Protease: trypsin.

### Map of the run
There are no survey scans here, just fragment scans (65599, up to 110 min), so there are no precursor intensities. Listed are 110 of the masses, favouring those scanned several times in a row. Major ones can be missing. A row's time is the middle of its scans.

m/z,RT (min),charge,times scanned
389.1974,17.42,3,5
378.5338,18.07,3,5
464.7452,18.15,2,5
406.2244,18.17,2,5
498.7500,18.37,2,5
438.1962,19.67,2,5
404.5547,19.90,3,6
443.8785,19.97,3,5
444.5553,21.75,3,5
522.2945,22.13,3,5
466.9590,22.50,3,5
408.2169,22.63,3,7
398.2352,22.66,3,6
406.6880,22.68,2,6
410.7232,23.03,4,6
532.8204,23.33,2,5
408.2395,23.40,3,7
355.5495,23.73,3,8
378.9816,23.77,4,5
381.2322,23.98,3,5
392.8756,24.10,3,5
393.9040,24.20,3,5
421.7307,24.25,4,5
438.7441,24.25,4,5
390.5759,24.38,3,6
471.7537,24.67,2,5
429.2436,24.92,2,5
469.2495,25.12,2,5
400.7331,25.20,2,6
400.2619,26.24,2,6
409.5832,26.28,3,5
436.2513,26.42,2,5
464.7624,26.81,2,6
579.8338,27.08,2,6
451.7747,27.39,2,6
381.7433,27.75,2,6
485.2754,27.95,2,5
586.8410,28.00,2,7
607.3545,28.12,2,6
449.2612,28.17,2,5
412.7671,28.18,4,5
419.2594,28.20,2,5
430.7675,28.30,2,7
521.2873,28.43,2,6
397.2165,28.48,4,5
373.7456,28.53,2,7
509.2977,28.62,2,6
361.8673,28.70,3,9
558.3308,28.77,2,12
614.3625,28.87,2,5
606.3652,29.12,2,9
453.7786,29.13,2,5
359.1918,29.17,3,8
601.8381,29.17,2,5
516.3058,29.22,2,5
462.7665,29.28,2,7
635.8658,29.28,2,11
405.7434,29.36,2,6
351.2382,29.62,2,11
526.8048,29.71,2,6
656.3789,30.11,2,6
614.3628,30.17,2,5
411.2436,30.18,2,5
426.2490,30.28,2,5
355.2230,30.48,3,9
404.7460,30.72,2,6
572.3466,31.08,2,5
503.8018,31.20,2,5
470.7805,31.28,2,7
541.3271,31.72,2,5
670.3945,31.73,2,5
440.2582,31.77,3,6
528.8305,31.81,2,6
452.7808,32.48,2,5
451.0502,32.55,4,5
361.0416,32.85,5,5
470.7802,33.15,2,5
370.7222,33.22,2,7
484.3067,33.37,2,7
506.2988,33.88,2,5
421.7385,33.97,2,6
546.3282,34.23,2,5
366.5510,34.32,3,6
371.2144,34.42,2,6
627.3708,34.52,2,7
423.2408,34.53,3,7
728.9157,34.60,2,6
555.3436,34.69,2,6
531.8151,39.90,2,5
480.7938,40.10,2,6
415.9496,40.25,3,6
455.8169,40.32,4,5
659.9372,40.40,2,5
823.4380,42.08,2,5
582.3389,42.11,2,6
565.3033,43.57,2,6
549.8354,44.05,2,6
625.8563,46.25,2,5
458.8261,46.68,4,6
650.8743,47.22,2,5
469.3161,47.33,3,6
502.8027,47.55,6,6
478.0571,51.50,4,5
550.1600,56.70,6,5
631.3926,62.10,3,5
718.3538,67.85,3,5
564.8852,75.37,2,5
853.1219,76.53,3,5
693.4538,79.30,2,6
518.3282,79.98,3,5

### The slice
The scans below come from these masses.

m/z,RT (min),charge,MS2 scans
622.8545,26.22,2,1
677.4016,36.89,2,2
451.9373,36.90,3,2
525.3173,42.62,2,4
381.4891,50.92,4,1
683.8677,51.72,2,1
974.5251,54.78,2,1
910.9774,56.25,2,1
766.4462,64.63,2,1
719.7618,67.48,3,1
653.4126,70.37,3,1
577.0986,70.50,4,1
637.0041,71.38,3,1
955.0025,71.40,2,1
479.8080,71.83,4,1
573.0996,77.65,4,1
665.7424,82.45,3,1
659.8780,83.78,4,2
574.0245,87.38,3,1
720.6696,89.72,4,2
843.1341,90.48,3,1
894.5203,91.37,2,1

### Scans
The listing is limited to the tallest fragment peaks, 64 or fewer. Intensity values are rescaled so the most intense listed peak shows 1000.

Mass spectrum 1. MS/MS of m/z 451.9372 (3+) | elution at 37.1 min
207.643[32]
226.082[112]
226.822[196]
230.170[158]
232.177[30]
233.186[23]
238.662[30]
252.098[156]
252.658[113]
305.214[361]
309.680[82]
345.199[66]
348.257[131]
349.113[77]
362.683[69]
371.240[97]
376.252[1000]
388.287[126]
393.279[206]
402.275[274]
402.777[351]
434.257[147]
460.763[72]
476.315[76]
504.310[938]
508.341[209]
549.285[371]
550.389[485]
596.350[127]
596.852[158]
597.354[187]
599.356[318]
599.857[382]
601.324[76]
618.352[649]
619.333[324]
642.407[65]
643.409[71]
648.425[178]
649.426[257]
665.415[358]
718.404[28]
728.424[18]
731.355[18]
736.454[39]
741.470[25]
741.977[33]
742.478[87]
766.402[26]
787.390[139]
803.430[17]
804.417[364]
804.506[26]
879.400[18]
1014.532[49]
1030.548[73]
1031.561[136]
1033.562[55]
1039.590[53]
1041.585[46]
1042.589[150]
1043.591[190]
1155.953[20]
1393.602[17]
Suggested sequence: (+304.21)-AQNADVK(+304.21) (high, 98%)
Peak annotations: tag ion 305.214, a1 348.257, b1 376.252, a2 476.315, b2 504.310, y2 550.389, b3-17 601.324, b3 618.352, y3 665.415, y4 736.454, b5-17 787.390, b5 804.417

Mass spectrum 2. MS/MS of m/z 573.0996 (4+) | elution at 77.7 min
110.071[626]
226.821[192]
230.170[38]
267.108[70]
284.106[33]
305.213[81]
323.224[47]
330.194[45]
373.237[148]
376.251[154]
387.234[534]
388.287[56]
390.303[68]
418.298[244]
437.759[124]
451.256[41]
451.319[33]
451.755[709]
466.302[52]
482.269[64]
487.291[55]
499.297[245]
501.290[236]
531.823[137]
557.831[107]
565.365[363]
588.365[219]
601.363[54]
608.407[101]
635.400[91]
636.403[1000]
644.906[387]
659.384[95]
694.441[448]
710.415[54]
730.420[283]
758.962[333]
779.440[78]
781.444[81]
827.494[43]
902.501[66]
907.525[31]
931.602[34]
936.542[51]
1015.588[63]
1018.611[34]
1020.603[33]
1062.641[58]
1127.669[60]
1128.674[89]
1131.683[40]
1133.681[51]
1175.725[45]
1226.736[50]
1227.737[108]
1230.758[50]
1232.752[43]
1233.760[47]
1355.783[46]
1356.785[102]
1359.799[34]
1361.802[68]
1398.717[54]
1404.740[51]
Suggested sequence: (+304.21)-IFAHEVLLMK(+304.21)PQVR (high, 99%)
Peak annotations: immonium H 110.071, internal-HE 267.108, tag ion 305.213, b4^2 387.234, a1 390.303, b1 418.298, b5^2 451.755, y5^2 466.302, y4-17 482.269, y4 499.297, b6^2 501.290, y6^2 531.823, b7^2 557.831, b2 565.365, y7^2 588.365, a3 608.407, b3 636.403, y8^2 644.906, y9^2 694.441, y10^2 758.962, y11^2 827.494, b5 902.501, y5 931.602, y13^2 936.542, y6 1062.641, y7 1175.725, b8 1227.737

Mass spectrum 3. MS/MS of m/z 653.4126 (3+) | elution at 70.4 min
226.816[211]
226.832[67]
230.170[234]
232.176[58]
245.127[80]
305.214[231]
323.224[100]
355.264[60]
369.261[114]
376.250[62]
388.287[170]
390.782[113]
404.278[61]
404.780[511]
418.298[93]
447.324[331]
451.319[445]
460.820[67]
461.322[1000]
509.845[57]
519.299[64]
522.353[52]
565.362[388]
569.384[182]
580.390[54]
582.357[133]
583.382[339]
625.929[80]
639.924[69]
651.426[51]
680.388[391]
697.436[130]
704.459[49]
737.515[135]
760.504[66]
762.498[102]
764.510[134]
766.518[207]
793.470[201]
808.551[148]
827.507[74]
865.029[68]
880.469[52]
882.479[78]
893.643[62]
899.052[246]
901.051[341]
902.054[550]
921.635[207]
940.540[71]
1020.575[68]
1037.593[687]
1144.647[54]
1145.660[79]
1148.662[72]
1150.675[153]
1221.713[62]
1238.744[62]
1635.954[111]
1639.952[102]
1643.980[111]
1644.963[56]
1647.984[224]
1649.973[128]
Suggested sequence: (+304.21)-K(+304.21)ALPFIDNK(+304.21) (high, 99%)
Peak annotations: internal-PF 245.127, tag ion 305.214, b1^2 369.261, b2^2 404.780, y1 451.319, b3^2 461.322, b4^2 509.845, y6^2 519.299, y2 565.362, b5^2 583.382, b6^2 639.924, y3 680.388, b7^2 697.436, b1 737.515, y4 793.470, b2 808.551, a3 893.643, b3 921.635, y5 940.540, y6-17 1020.575, y6 1037.593, y7 1150.675, y8 1221.713

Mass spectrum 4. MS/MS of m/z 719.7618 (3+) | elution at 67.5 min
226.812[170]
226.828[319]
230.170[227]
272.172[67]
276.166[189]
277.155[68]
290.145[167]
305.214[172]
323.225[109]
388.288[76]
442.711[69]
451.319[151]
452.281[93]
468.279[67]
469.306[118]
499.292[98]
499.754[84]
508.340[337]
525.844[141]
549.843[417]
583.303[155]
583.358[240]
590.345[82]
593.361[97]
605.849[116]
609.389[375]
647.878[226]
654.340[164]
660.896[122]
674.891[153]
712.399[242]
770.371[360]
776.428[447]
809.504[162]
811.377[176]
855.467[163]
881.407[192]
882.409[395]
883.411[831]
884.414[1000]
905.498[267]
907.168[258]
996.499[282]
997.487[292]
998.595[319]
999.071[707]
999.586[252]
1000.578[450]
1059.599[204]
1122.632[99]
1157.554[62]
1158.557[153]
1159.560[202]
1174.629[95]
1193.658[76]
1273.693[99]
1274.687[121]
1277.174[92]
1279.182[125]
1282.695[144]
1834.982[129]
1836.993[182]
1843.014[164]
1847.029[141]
Suggested sequence: (+304.21)-FK(+304.21)VDSYSITGK(+304.21) (high, 99%)
Peak annotations: tag ion 305.214, y1 451.319, b1 452.281, y2 508.340, b4^2 549.843, b5^2 593.361, y3 609.389, b6^2 674.891, y5 809.504, y7 1059.599, y8 1174.629, y9 1273.693, y9 iso1 1274.687

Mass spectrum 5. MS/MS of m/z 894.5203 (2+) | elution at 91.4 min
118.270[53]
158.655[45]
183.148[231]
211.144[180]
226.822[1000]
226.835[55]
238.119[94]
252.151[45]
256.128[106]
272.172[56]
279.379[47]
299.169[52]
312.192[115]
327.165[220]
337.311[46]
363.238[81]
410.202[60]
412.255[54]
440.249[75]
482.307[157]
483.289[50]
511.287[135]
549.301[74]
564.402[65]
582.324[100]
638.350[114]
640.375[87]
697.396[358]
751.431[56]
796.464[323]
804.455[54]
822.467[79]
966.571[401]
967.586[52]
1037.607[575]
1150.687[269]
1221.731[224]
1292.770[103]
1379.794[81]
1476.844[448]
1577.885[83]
Suggested sequence: unidentified

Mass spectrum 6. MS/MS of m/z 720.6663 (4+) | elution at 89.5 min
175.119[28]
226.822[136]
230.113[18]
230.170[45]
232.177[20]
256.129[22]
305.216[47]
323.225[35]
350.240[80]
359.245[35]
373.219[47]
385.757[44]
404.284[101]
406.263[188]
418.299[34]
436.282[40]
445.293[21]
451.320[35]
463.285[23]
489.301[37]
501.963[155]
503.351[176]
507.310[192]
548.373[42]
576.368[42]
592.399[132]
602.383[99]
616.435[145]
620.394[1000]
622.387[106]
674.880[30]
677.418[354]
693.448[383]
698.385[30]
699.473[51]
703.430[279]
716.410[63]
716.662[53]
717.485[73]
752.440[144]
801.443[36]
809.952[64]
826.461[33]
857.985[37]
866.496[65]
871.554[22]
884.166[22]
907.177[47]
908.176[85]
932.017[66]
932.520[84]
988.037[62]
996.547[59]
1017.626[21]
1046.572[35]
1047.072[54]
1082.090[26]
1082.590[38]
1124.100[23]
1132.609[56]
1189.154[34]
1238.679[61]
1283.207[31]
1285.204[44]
Suggested sequence: (+304.21)-VVITATQMLDSMIK(+304.21)NPRPTR (high, 99%)
Peak annotations: y1 175.119, tag ion 305.216, y3 373.219, b1 404.284, y10^3 501.963, b2 503.351, b3 616.435, b4-18 699.473, p-17^4 716.410, p-17^4 iso1 716.662, b4 717.485, y10^2 752.440, y11-17^2 801.443, y11^2 809.952, y12-17^2 857.985, y12^2 866.496, b6-18 871.554, y13^2 932.017, y13^2 iso1 932.520, b7 1017.626, y15^2 1046.572, y15^2 iso1 1047.072, y16^2 1082.090, y16^2 iso1 1082.590, y17-17^2 1124.100, y17^2 1132.609, y18^2 1189.154, y19^2 1238.679

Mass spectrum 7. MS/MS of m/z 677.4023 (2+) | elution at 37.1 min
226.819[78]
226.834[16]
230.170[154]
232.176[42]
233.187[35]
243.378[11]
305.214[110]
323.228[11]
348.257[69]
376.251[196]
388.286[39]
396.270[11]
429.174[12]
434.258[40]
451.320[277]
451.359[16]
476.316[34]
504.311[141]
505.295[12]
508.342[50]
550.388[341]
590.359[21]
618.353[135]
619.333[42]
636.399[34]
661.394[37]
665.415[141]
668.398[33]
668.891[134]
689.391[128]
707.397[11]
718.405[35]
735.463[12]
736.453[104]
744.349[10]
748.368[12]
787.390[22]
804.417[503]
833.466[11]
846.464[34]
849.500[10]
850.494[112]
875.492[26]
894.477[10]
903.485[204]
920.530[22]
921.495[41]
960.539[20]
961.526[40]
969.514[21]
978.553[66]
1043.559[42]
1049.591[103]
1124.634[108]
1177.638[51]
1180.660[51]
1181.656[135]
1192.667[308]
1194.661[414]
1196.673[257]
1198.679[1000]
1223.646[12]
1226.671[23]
The same neutral mass as scan 1, at another charge and at about the same time. Shared peaks include scan 1's b1, b2, b3, b5, y2, y3 and y4.
Suggested sequence: (+304.21)-AQNADVK(+304.21) (high, 99%)
Peak annotations: tag ion 305.214, a1 348.257, b1 376.251, internal-QNAD 429.174, y1 451.320, a2 476.316, b2 504.311, y2 550.388, a3 590.359, b3 618.353, a4 661.394, y3 665.415, p-18^2 668.398, p-17^2 668.891, b4 689.391, y4 736.453, b5-17 787.390, b5 804.417, y5-17 833.466, y5 850.494, a6 875.492, b6 903.485, y6-18 960.539, y6-17 961.526, y6 978.553
Likely interfering peptide: (+304.21)-EANVQGK(+304.21)/2 at m/z 677.40, with b2 505.295, y2 508.342, b3 619.333, y3 636.399, b4 718.405, y4 735.463, b5 846.464

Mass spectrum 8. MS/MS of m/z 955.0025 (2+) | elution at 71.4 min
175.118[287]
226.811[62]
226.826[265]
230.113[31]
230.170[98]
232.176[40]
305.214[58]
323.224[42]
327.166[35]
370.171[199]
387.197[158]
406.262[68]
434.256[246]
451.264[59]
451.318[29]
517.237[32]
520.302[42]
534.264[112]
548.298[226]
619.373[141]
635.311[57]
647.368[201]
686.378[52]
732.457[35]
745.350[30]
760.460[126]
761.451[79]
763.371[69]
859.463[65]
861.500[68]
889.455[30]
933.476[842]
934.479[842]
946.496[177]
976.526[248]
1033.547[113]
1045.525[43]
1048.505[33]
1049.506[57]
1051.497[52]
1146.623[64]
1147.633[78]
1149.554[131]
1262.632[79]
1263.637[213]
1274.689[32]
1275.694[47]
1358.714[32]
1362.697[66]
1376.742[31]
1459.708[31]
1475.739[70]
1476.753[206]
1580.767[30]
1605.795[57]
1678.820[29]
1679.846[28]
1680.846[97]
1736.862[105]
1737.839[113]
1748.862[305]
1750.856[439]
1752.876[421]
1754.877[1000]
Suggested sequence: (+304.21)-ENVLTDGIQTFPDR (high, 99%)
Peak annotations: y1 175.118, internal-QT 230.113, tag ion 305.214, y3-17 370.171, y3 387.197, a1 406.262, b1 434.256, y4-17 517.237, a2 520.302, y4 534.264, b2 548.298, a3 619.373, y5 635.311, b3 647.368, a4 732.457, b4 760.460, y6 763.371, b5 861.500, y8 933.476, y8 iso1 934.479, p-17^2 946.496, b6 976.526, b7 1033.547, y9 1048.505, b8 1146.623, b8 iso1 1147.633, y10 1149.554, y11 1262.632, b9 1274.689, b9 iso1 1275.694, b10-17 1358.714, y13 1475.739

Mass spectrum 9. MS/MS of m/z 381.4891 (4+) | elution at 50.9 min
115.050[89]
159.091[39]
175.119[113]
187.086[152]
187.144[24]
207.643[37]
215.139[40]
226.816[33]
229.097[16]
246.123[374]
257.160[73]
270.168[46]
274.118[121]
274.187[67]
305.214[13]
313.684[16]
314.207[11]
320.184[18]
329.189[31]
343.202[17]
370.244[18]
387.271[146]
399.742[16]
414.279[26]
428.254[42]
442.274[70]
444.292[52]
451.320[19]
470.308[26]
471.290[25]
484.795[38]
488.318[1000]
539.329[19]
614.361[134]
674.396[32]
Suggested sequence: (+304.21)-HILGLD(-18.01)HK(+304.21) (low, 40%)
Peak annotations: tag ion 305.214, y3^2 343.202, y4^2 399.742, a1 414.279, y5^2 428.254, b1 442.274, y1 451.320, y6^2 484.795

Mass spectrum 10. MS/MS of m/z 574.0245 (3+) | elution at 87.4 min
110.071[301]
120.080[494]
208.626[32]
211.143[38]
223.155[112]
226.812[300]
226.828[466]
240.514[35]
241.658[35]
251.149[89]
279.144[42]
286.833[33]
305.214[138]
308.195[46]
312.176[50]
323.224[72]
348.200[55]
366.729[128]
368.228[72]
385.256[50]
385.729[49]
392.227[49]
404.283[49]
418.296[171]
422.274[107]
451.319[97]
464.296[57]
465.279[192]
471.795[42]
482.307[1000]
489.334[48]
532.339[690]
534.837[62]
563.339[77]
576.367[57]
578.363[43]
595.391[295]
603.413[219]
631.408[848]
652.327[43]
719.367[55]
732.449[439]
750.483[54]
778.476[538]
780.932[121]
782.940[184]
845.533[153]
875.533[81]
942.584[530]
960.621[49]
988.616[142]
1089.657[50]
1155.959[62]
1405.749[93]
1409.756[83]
Suggested sequence: (+304.21)-LNVFPIHLPPLR (high, 99%)
Peak annotations: immonium H 110.071, immonium F 120.080, internal-PI 211.143, internal-IH-28 223.155, y4^2 241.658, internal-IH 251.149, tag ion 305.214, internal-LPP 308.195, internal-PIH 348.200, y6^2 366.729, y3-17 368.228, y3 385.256, b1 418.296, y4-18 464.296, y4-17 465.279, y8^2 471.795, y4 482.307, b2 532.339, b7^2 563.339, y5-17 578.363, y5 595.391, a3 603.413, b3 631.408, y6 732.449, a4 750.483, b4 778.476, y7 845.533, b5 875.533, y8 942.584, a6 960.621, b6 988.616, y9 1089.657

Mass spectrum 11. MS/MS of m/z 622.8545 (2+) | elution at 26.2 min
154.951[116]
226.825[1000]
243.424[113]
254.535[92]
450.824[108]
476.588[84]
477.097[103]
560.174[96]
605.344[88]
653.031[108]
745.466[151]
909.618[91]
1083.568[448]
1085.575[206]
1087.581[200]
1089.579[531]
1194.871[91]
Suggested sequence: none found

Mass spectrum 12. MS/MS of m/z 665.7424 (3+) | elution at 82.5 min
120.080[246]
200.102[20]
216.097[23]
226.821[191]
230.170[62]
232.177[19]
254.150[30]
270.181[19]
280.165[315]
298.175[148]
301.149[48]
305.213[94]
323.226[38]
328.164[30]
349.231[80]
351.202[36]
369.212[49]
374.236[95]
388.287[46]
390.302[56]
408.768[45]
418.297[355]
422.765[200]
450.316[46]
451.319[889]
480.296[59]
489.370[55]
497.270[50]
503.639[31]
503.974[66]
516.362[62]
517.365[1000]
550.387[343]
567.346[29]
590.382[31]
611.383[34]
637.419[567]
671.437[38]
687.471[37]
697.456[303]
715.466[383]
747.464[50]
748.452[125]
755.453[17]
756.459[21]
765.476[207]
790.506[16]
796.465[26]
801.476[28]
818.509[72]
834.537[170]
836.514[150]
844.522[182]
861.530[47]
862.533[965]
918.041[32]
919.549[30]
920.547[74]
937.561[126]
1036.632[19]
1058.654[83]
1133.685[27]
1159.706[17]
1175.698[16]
Suggested sequence: (+304.21)-LVPTFPVTAQSVK(+304.21) (high, 99%)
Peak annotations: immonium F 120.080, internal-AQ 200.102, internal-QS 216.097, internal-VPT-18 280.165, internal-VPT 298.175, internal-TAQ 301.149, tag ion 305.213, internal-PVTA 369.212, y4-18^2 374.236, a1 390.302, b1 418.297, y1 451.319, a2 489.370, internal-PVTAQ 497.270, b2 517.365, y2 550.387, y8^2 567.346, y3 637.419, a4 687.471, b4-18 697.456, b4 715.466, y4-18 747.464, y4-17 748.452, y4 765.476, y5-18 818.509, a5 834.537, y5 836.514, b5-18 844.522, b5 862.533, y6-18 919.549, y6 937.561, y7 1036.632, b7 1058.654, y8 1133.685, b8 1159.706

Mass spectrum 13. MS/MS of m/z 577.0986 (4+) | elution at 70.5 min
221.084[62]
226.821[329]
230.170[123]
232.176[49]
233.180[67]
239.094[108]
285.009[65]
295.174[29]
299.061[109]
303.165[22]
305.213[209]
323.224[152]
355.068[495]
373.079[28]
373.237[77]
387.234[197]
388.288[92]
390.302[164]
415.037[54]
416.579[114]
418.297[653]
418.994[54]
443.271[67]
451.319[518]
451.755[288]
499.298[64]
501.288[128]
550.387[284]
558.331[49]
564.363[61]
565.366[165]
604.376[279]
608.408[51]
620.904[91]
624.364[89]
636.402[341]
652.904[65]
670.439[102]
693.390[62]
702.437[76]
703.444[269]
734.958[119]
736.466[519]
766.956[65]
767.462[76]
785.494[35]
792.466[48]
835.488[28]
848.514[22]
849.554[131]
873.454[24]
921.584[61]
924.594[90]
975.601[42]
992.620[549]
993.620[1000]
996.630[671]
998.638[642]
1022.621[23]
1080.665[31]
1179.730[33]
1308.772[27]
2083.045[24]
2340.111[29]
Compared with scan 2, the neutral mass is about 16.00 Da heavier. Shared peaks include scan 2's b1, b2, b3, b4^2, b5^2, b6^2 and y4. Shifted by that mass, divided by the ion's charge: that scan's y8^2 to 652.904, y9^2 to 702.437, y10^2 to 766.956, y11^2 to 835.488.
Suggested sequence: (+304.21)-IFAHEVLLM(+15.99)K(+304.21)PQVR (high, 99%)
Peak annotations: tag ion 305.213, b4^2 387.234, a1 390.302, b1 418.297, b5^2 451.755, y4 499.298, b6^2 501.288, b2 565.366, a3 608.408, y8-64^2 620.904, b3 636.402, y8^2 652.904, y9-64^2 670.439, y9^2 702.437, y10-64^2 734.958, y10^2 766.956, y10^2 iso1 767.462, y11^2 835.488

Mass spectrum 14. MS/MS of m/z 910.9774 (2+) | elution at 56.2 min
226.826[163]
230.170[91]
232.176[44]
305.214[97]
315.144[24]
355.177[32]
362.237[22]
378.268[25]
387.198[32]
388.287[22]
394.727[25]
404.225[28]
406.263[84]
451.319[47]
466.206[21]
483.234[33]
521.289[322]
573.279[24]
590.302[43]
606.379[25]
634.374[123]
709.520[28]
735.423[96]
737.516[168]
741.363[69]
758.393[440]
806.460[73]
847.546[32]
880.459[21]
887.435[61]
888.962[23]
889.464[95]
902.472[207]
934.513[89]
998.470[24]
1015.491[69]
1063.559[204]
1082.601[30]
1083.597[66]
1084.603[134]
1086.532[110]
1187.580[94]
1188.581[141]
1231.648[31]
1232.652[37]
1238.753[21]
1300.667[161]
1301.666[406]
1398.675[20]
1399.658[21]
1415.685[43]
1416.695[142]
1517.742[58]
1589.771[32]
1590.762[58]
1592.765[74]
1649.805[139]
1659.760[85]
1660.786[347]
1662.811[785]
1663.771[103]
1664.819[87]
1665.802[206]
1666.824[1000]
Suggested sequence: (+304.21)-TDLTAQEPAWQTR (high, 99%)
Peak annotations: tag ion 305.214, internal-PAW 355.177, a1 378.268, y3-17 387.198, y3 404.225, b1 406.263, internal-PAWQ 483.234, b2 521.289, y4-17 573.279, y4 590.302, a3 606.379, b3 634.374, b4 735.423, y6-17 741.363, y6 758.393, b5 806.460, y7 887.435, p-17^2 902.472, b6 934.513, y8-17 998.470, y8 1015.491, b7 1063.559, y9 1086.532, y10 1187.580, b9 1231.648, b9 iso1 1232.652, y11 1300.667, y12-17 1398.675, y12 1415.685

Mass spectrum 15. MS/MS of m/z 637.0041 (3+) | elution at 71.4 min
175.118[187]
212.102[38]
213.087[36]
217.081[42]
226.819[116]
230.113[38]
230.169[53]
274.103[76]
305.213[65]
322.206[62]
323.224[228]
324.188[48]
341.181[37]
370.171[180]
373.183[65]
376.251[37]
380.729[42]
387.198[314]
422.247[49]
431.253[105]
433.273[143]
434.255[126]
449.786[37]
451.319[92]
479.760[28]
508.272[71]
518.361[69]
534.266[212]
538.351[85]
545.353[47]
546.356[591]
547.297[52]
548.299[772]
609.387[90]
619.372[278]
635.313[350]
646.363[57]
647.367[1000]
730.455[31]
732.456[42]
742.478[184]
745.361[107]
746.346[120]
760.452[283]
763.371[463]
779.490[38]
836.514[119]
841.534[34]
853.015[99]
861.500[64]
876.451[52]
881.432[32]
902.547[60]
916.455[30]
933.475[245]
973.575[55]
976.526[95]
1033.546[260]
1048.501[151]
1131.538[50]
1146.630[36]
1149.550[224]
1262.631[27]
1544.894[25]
The same neutral mass as scan 8, at another charge and at about the same time. Recurring here: scan 8's y3, y4, y5, y6, y8, y9, y10 and y11.
Suggested sequence: (+304.21)-ENVLTDGIQTFPDR (high, 99%)
Peak annotations: y1 175.118, internal-QT-18 212.102, internal-PD 213.087, internal-TD 217.081, internal-QT 230.113, internal-TDG 274.103, tag ion 305.213, y3-17 370.171, y6-18^2 373.183, y3 387.198, b1 434.255, y4 534.266, b2 548.299, a3 619.372, y5 635.313, b3 647.367, a4 732.456, y6-18 745.361, y6-17 746.346, b4 760.452, y6 763.371, b5 861.500, y7 876.451, y8-17 916.455, y8 933.475, b6 976.526, b7 1033.546, y9 1048.501, y10-18 1131.538, b8 1146.630, y10 1149.550, y11 1262.631

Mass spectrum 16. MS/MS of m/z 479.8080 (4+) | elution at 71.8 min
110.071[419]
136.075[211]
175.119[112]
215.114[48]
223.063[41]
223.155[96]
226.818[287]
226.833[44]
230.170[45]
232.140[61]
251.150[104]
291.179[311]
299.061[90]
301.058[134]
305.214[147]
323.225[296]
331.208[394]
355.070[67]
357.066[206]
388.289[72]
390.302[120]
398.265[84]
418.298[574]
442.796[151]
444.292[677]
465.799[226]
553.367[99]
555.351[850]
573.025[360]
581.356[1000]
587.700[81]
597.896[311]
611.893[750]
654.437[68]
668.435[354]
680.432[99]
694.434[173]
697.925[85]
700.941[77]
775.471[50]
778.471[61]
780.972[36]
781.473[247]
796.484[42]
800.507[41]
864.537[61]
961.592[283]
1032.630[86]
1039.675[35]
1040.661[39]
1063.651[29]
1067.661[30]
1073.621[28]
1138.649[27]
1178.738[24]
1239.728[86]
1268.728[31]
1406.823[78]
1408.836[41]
Suggested sequence: (+304.21)-FK(+304.21)APGLLHIVGR (high, 99%)
Peak annotations: immonium H 110.071, y1 175.119, y2-17 215.114, internal-LH-28 223.155, y2 232.140, internal-LH 251.150, y5^2 291.179, tag ion 305.214, y3 331.208, b2^2 442.796, y4 444.292, b5^2 555.351, y5 581.356, b6^2 611.893, b7^2 668.435, y6 694.434, y8 864.537, y9 961.592, y10 1032.630

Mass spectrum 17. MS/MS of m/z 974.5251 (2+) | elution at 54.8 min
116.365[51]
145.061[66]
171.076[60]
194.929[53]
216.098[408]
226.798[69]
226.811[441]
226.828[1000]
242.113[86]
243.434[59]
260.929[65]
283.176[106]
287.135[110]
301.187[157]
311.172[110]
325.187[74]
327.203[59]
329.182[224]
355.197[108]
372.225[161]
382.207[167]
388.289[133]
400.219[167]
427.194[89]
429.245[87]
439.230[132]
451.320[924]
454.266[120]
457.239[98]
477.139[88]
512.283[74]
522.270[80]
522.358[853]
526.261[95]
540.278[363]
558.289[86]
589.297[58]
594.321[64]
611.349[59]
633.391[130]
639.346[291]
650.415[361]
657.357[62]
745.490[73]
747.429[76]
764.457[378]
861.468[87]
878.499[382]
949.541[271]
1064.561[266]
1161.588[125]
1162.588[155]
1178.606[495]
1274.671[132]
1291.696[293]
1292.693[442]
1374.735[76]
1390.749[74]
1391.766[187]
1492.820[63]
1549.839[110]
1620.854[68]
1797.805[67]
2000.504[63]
Suggested sequence: SGALAGTVLNDANNQAK(+304.21) (high, 99%)
Peak annotations: b2 145.061, b3 216.098, a4 301.187, b4-18 311.172, internal-VLN 327.203, b4 329.182, a5 372.225, b5-18 382.207, b5 400.219, a6 429.245, b6-18 439.230, y1 451.320, b6 457.239, y2 522.358, b7-18 540.278, b7 558.289, y3-17 633.391, b8-18 639.346, y3 650.415, b8 657.357, y4-17 747.429, y4 764.457, y5-17 861.468, y5 878.499, y6 949.541, y7 1064.561, y8-17 1161.588, y8-17 iso1 1162.588, y8 1178.606, y9-17 1274.671, y9 1291.696, y9 iso1 1292.693, y10 1390.749

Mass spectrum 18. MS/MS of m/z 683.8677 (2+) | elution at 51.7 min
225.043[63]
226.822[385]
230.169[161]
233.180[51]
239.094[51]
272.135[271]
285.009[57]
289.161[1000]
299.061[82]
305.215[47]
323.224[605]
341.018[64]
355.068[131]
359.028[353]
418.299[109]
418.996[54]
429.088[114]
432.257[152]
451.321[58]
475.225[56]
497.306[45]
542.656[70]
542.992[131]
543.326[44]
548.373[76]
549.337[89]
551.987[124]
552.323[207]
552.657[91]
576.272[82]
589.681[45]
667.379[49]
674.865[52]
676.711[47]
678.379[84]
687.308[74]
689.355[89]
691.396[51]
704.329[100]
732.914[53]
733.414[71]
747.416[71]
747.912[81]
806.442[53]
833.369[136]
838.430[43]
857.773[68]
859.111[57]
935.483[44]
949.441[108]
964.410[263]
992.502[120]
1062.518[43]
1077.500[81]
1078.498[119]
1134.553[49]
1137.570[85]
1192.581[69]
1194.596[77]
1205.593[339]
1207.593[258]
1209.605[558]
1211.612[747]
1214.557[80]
Suggested sequence: (+304.21)-LMEQEGISR (fairly high, 90%)
Peak annotations: tag ion 305.215, b1 418.299, y4 432.257, y8^2 475.225, b2 549.337, p-18^2 674.865, b3 678.379, y6 689.355, b4 806.442, b5 935.483, y8 949.441, b6 992.502

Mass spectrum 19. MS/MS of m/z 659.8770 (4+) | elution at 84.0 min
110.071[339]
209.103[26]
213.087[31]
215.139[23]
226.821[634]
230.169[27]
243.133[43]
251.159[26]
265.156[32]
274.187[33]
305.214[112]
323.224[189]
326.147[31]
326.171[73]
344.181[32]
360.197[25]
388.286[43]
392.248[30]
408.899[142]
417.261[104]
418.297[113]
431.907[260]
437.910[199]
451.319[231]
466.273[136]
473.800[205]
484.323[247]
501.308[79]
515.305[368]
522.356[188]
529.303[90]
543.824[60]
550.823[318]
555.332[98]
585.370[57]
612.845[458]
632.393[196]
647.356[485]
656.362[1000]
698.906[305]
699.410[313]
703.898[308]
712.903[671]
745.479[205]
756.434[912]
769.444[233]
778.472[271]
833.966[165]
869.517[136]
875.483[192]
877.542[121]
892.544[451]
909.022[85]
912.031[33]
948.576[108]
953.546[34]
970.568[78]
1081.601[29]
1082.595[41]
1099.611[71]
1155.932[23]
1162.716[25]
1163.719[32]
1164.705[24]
Suggested sequence: no reliable match
Part of the spectrum fits: (+304.21)-IVDLFHAVGAQAK(+304.21)/3 at m/z 659.73, with y1 451.319, y2 522.356, b3 632.393, b4 745.479, y5 778.472, y6 877.542, b5 892.544, y7 948.576

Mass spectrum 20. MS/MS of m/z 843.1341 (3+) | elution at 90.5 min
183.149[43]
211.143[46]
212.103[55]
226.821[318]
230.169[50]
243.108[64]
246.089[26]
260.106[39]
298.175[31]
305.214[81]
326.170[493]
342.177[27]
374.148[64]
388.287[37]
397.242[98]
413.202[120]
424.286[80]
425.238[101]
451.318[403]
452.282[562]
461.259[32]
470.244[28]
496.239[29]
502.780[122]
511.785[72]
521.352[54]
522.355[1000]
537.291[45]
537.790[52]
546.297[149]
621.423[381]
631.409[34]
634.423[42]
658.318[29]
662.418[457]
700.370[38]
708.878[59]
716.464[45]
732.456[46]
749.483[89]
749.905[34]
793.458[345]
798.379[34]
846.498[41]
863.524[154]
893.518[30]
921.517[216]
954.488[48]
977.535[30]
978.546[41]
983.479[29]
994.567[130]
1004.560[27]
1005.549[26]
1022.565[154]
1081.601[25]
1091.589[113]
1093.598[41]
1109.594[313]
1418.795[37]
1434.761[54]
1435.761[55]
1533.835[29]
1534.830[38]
Suggested sequence: (+304.21)-FPLMQTSPLDVMNQVAK(+304.21) (high, 99%)
Peak annotations: internal-PL-28 183.149, internal-PL 211.143, internal-NQ 243.108, internal-MN 246.089, internal-MQ 260.106, internal-SPL 298.175, tag ion 305.214, internal-PLD 326.170, internal-NQV 342.177, internal-MNQ 374.148, internal-SPLD 413.202, a1 424.286, internal-PLDV 425.238, y1 451.318, b1 452.282, internal-PLMQ 470.244, y2 522.355, y3 621.423, a3 634.423, internal-PLMQTS 658.318, b3 662.418, y4-17 732.456, y4 749.483, b4 793.458, y5-17 846.498, y5 863.524, a5 893.518, b5 921.517, y6-17 977.535, y6 994.567, b6-18 1004.560, b6 1022.565, a7 1081.601, b7-18 1091.589, b7 1109.594, y10 1418.795, b10 1434.761, b10 iso1 1435.761, b11 1533.835, b11 iso1 1534.830

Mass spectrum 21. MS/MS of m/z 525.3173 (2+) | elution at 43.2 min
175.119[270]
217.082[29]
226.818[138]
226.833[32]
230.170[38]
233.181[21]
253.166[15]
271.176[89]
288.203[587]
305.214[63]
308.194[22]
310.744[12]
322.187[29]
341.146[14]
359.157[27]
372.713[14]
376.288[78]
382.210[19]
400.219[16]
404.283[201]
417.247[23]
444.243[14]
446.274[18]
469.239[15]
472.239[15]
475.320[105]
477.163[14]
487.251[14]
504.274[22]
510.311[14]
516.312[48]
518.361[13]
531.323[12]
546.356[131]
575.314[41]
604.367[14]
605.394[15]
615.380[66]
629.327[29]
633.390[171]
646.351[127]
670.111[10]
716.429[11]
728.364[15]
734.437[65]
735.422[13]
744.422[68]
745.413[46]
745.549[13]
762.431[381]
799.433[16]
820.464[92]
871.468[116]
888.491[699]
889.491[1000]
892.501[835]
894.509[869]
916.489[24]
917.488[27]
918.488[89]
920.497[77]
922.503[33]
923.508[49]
Suggested sequence: (+304.21)-VAASELR (high, 99%)
Peak annotations: y1 175.119, y2-17 271.176, y2 288.203, tag ion 305.214, internal-AASE 359.157, a1 376.288, y3-17 400.219, b1 404.283, y3 417.247, b2 475.320, y4-17 487.251, y4 504.274, p-18^2 516.312, a3 518.361, b3 546.356, y5 575.314, a4 605.394, b4-18 615.380, y6-17 629.327, b4 633.390, y6 646.351, a5 734.437, b5-18 744.422, b5 762.431

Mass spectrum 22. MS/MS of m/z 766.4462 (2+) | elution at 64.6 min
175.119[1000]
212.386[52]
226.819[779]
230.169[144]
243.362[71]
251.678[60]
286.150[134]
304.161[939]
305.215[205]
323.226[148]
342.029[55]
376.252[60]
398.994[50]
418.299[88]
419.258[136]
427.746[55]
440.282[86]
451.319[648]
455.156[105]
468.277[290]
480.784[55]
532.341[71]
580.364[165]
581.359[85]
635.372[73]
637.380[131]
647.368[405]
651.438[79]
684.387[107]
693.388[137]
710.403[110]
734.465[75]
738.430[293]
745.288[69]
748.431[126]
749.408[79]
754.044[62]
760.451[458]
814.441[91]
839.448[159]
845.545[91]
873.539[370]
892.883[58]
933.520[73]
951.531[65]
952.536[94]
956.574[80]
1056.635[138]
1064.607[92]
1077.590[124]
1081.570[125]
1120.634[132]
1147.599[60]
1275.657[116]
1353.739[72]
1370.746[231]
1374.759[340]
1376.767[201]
Suggested sequence: (+304.21)-YIEEIEK(+304.21) (high, 98%)
Peak annotations: tag ion 305.215, a1 440.282, y1 451.319, b1 468.277, y2 580.364, b2 581.359, b3 710.403, b4 839.448, y5-18 933.520, y5 951.531, b5 952.536, y6 1064.607, b6 1081.570

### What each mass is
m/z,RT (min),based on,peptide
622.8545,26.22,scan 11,unknown
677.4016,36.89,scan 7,(+304.21)-AQNADVK(+304.21)
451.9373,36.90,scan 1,(+304.21)-AQNADVK(+304.21)
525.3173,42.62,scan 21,(+304.21)-VAASELR
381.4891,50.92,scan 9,(+304.21)-HILGLD(-18.01)HK(+304.21) (only a guess)
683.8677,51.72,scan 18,(+304.21)-LMEQEGISR
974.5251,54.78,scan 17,SGALAGTVLNDANNQAK(+304.21)
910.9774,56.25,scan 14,(+304.21)-TDLTAQEPAWQTR
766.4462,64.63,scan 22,(+304.21)-YIEEIEK(+304.21)
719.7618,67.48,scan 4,(+304.21)-FK(+304.21)VDSYSITGK(+304.21)
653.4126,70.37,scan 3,(+304.21)-K(+304.21)ALPFIDNK(+304.21)
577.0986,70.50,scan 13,(+304.21)-IFAHEVLLM(+15.99)K(+304.21)PQVR
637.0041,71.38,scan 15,(+304.21)-ENVLTDGIQTFPDR
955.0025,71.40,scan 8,(+304.21)-ENVLTDGIQTFPDR
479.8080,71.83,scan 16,(+304.21)-FK(+304.21)APGLLHIVGR
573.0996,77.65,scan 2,(+304.21)-IFAHEVLLMK(+304.21)PQVR
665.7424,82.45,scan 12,(+304.21)-LVPTFPVTAQSVK(+304.21)
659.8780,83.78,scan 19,unknown
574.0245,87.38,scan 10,(+304.21)-LNVFPIHLPPLR
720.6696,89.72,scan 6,(+304.21)-VVITATQMLDSMIK(+304.21)NPRPTR
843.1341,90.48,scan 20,(+304.21)-FPLMQTSPLDVMNQVAK(+304.21)
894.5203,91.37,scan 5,unknown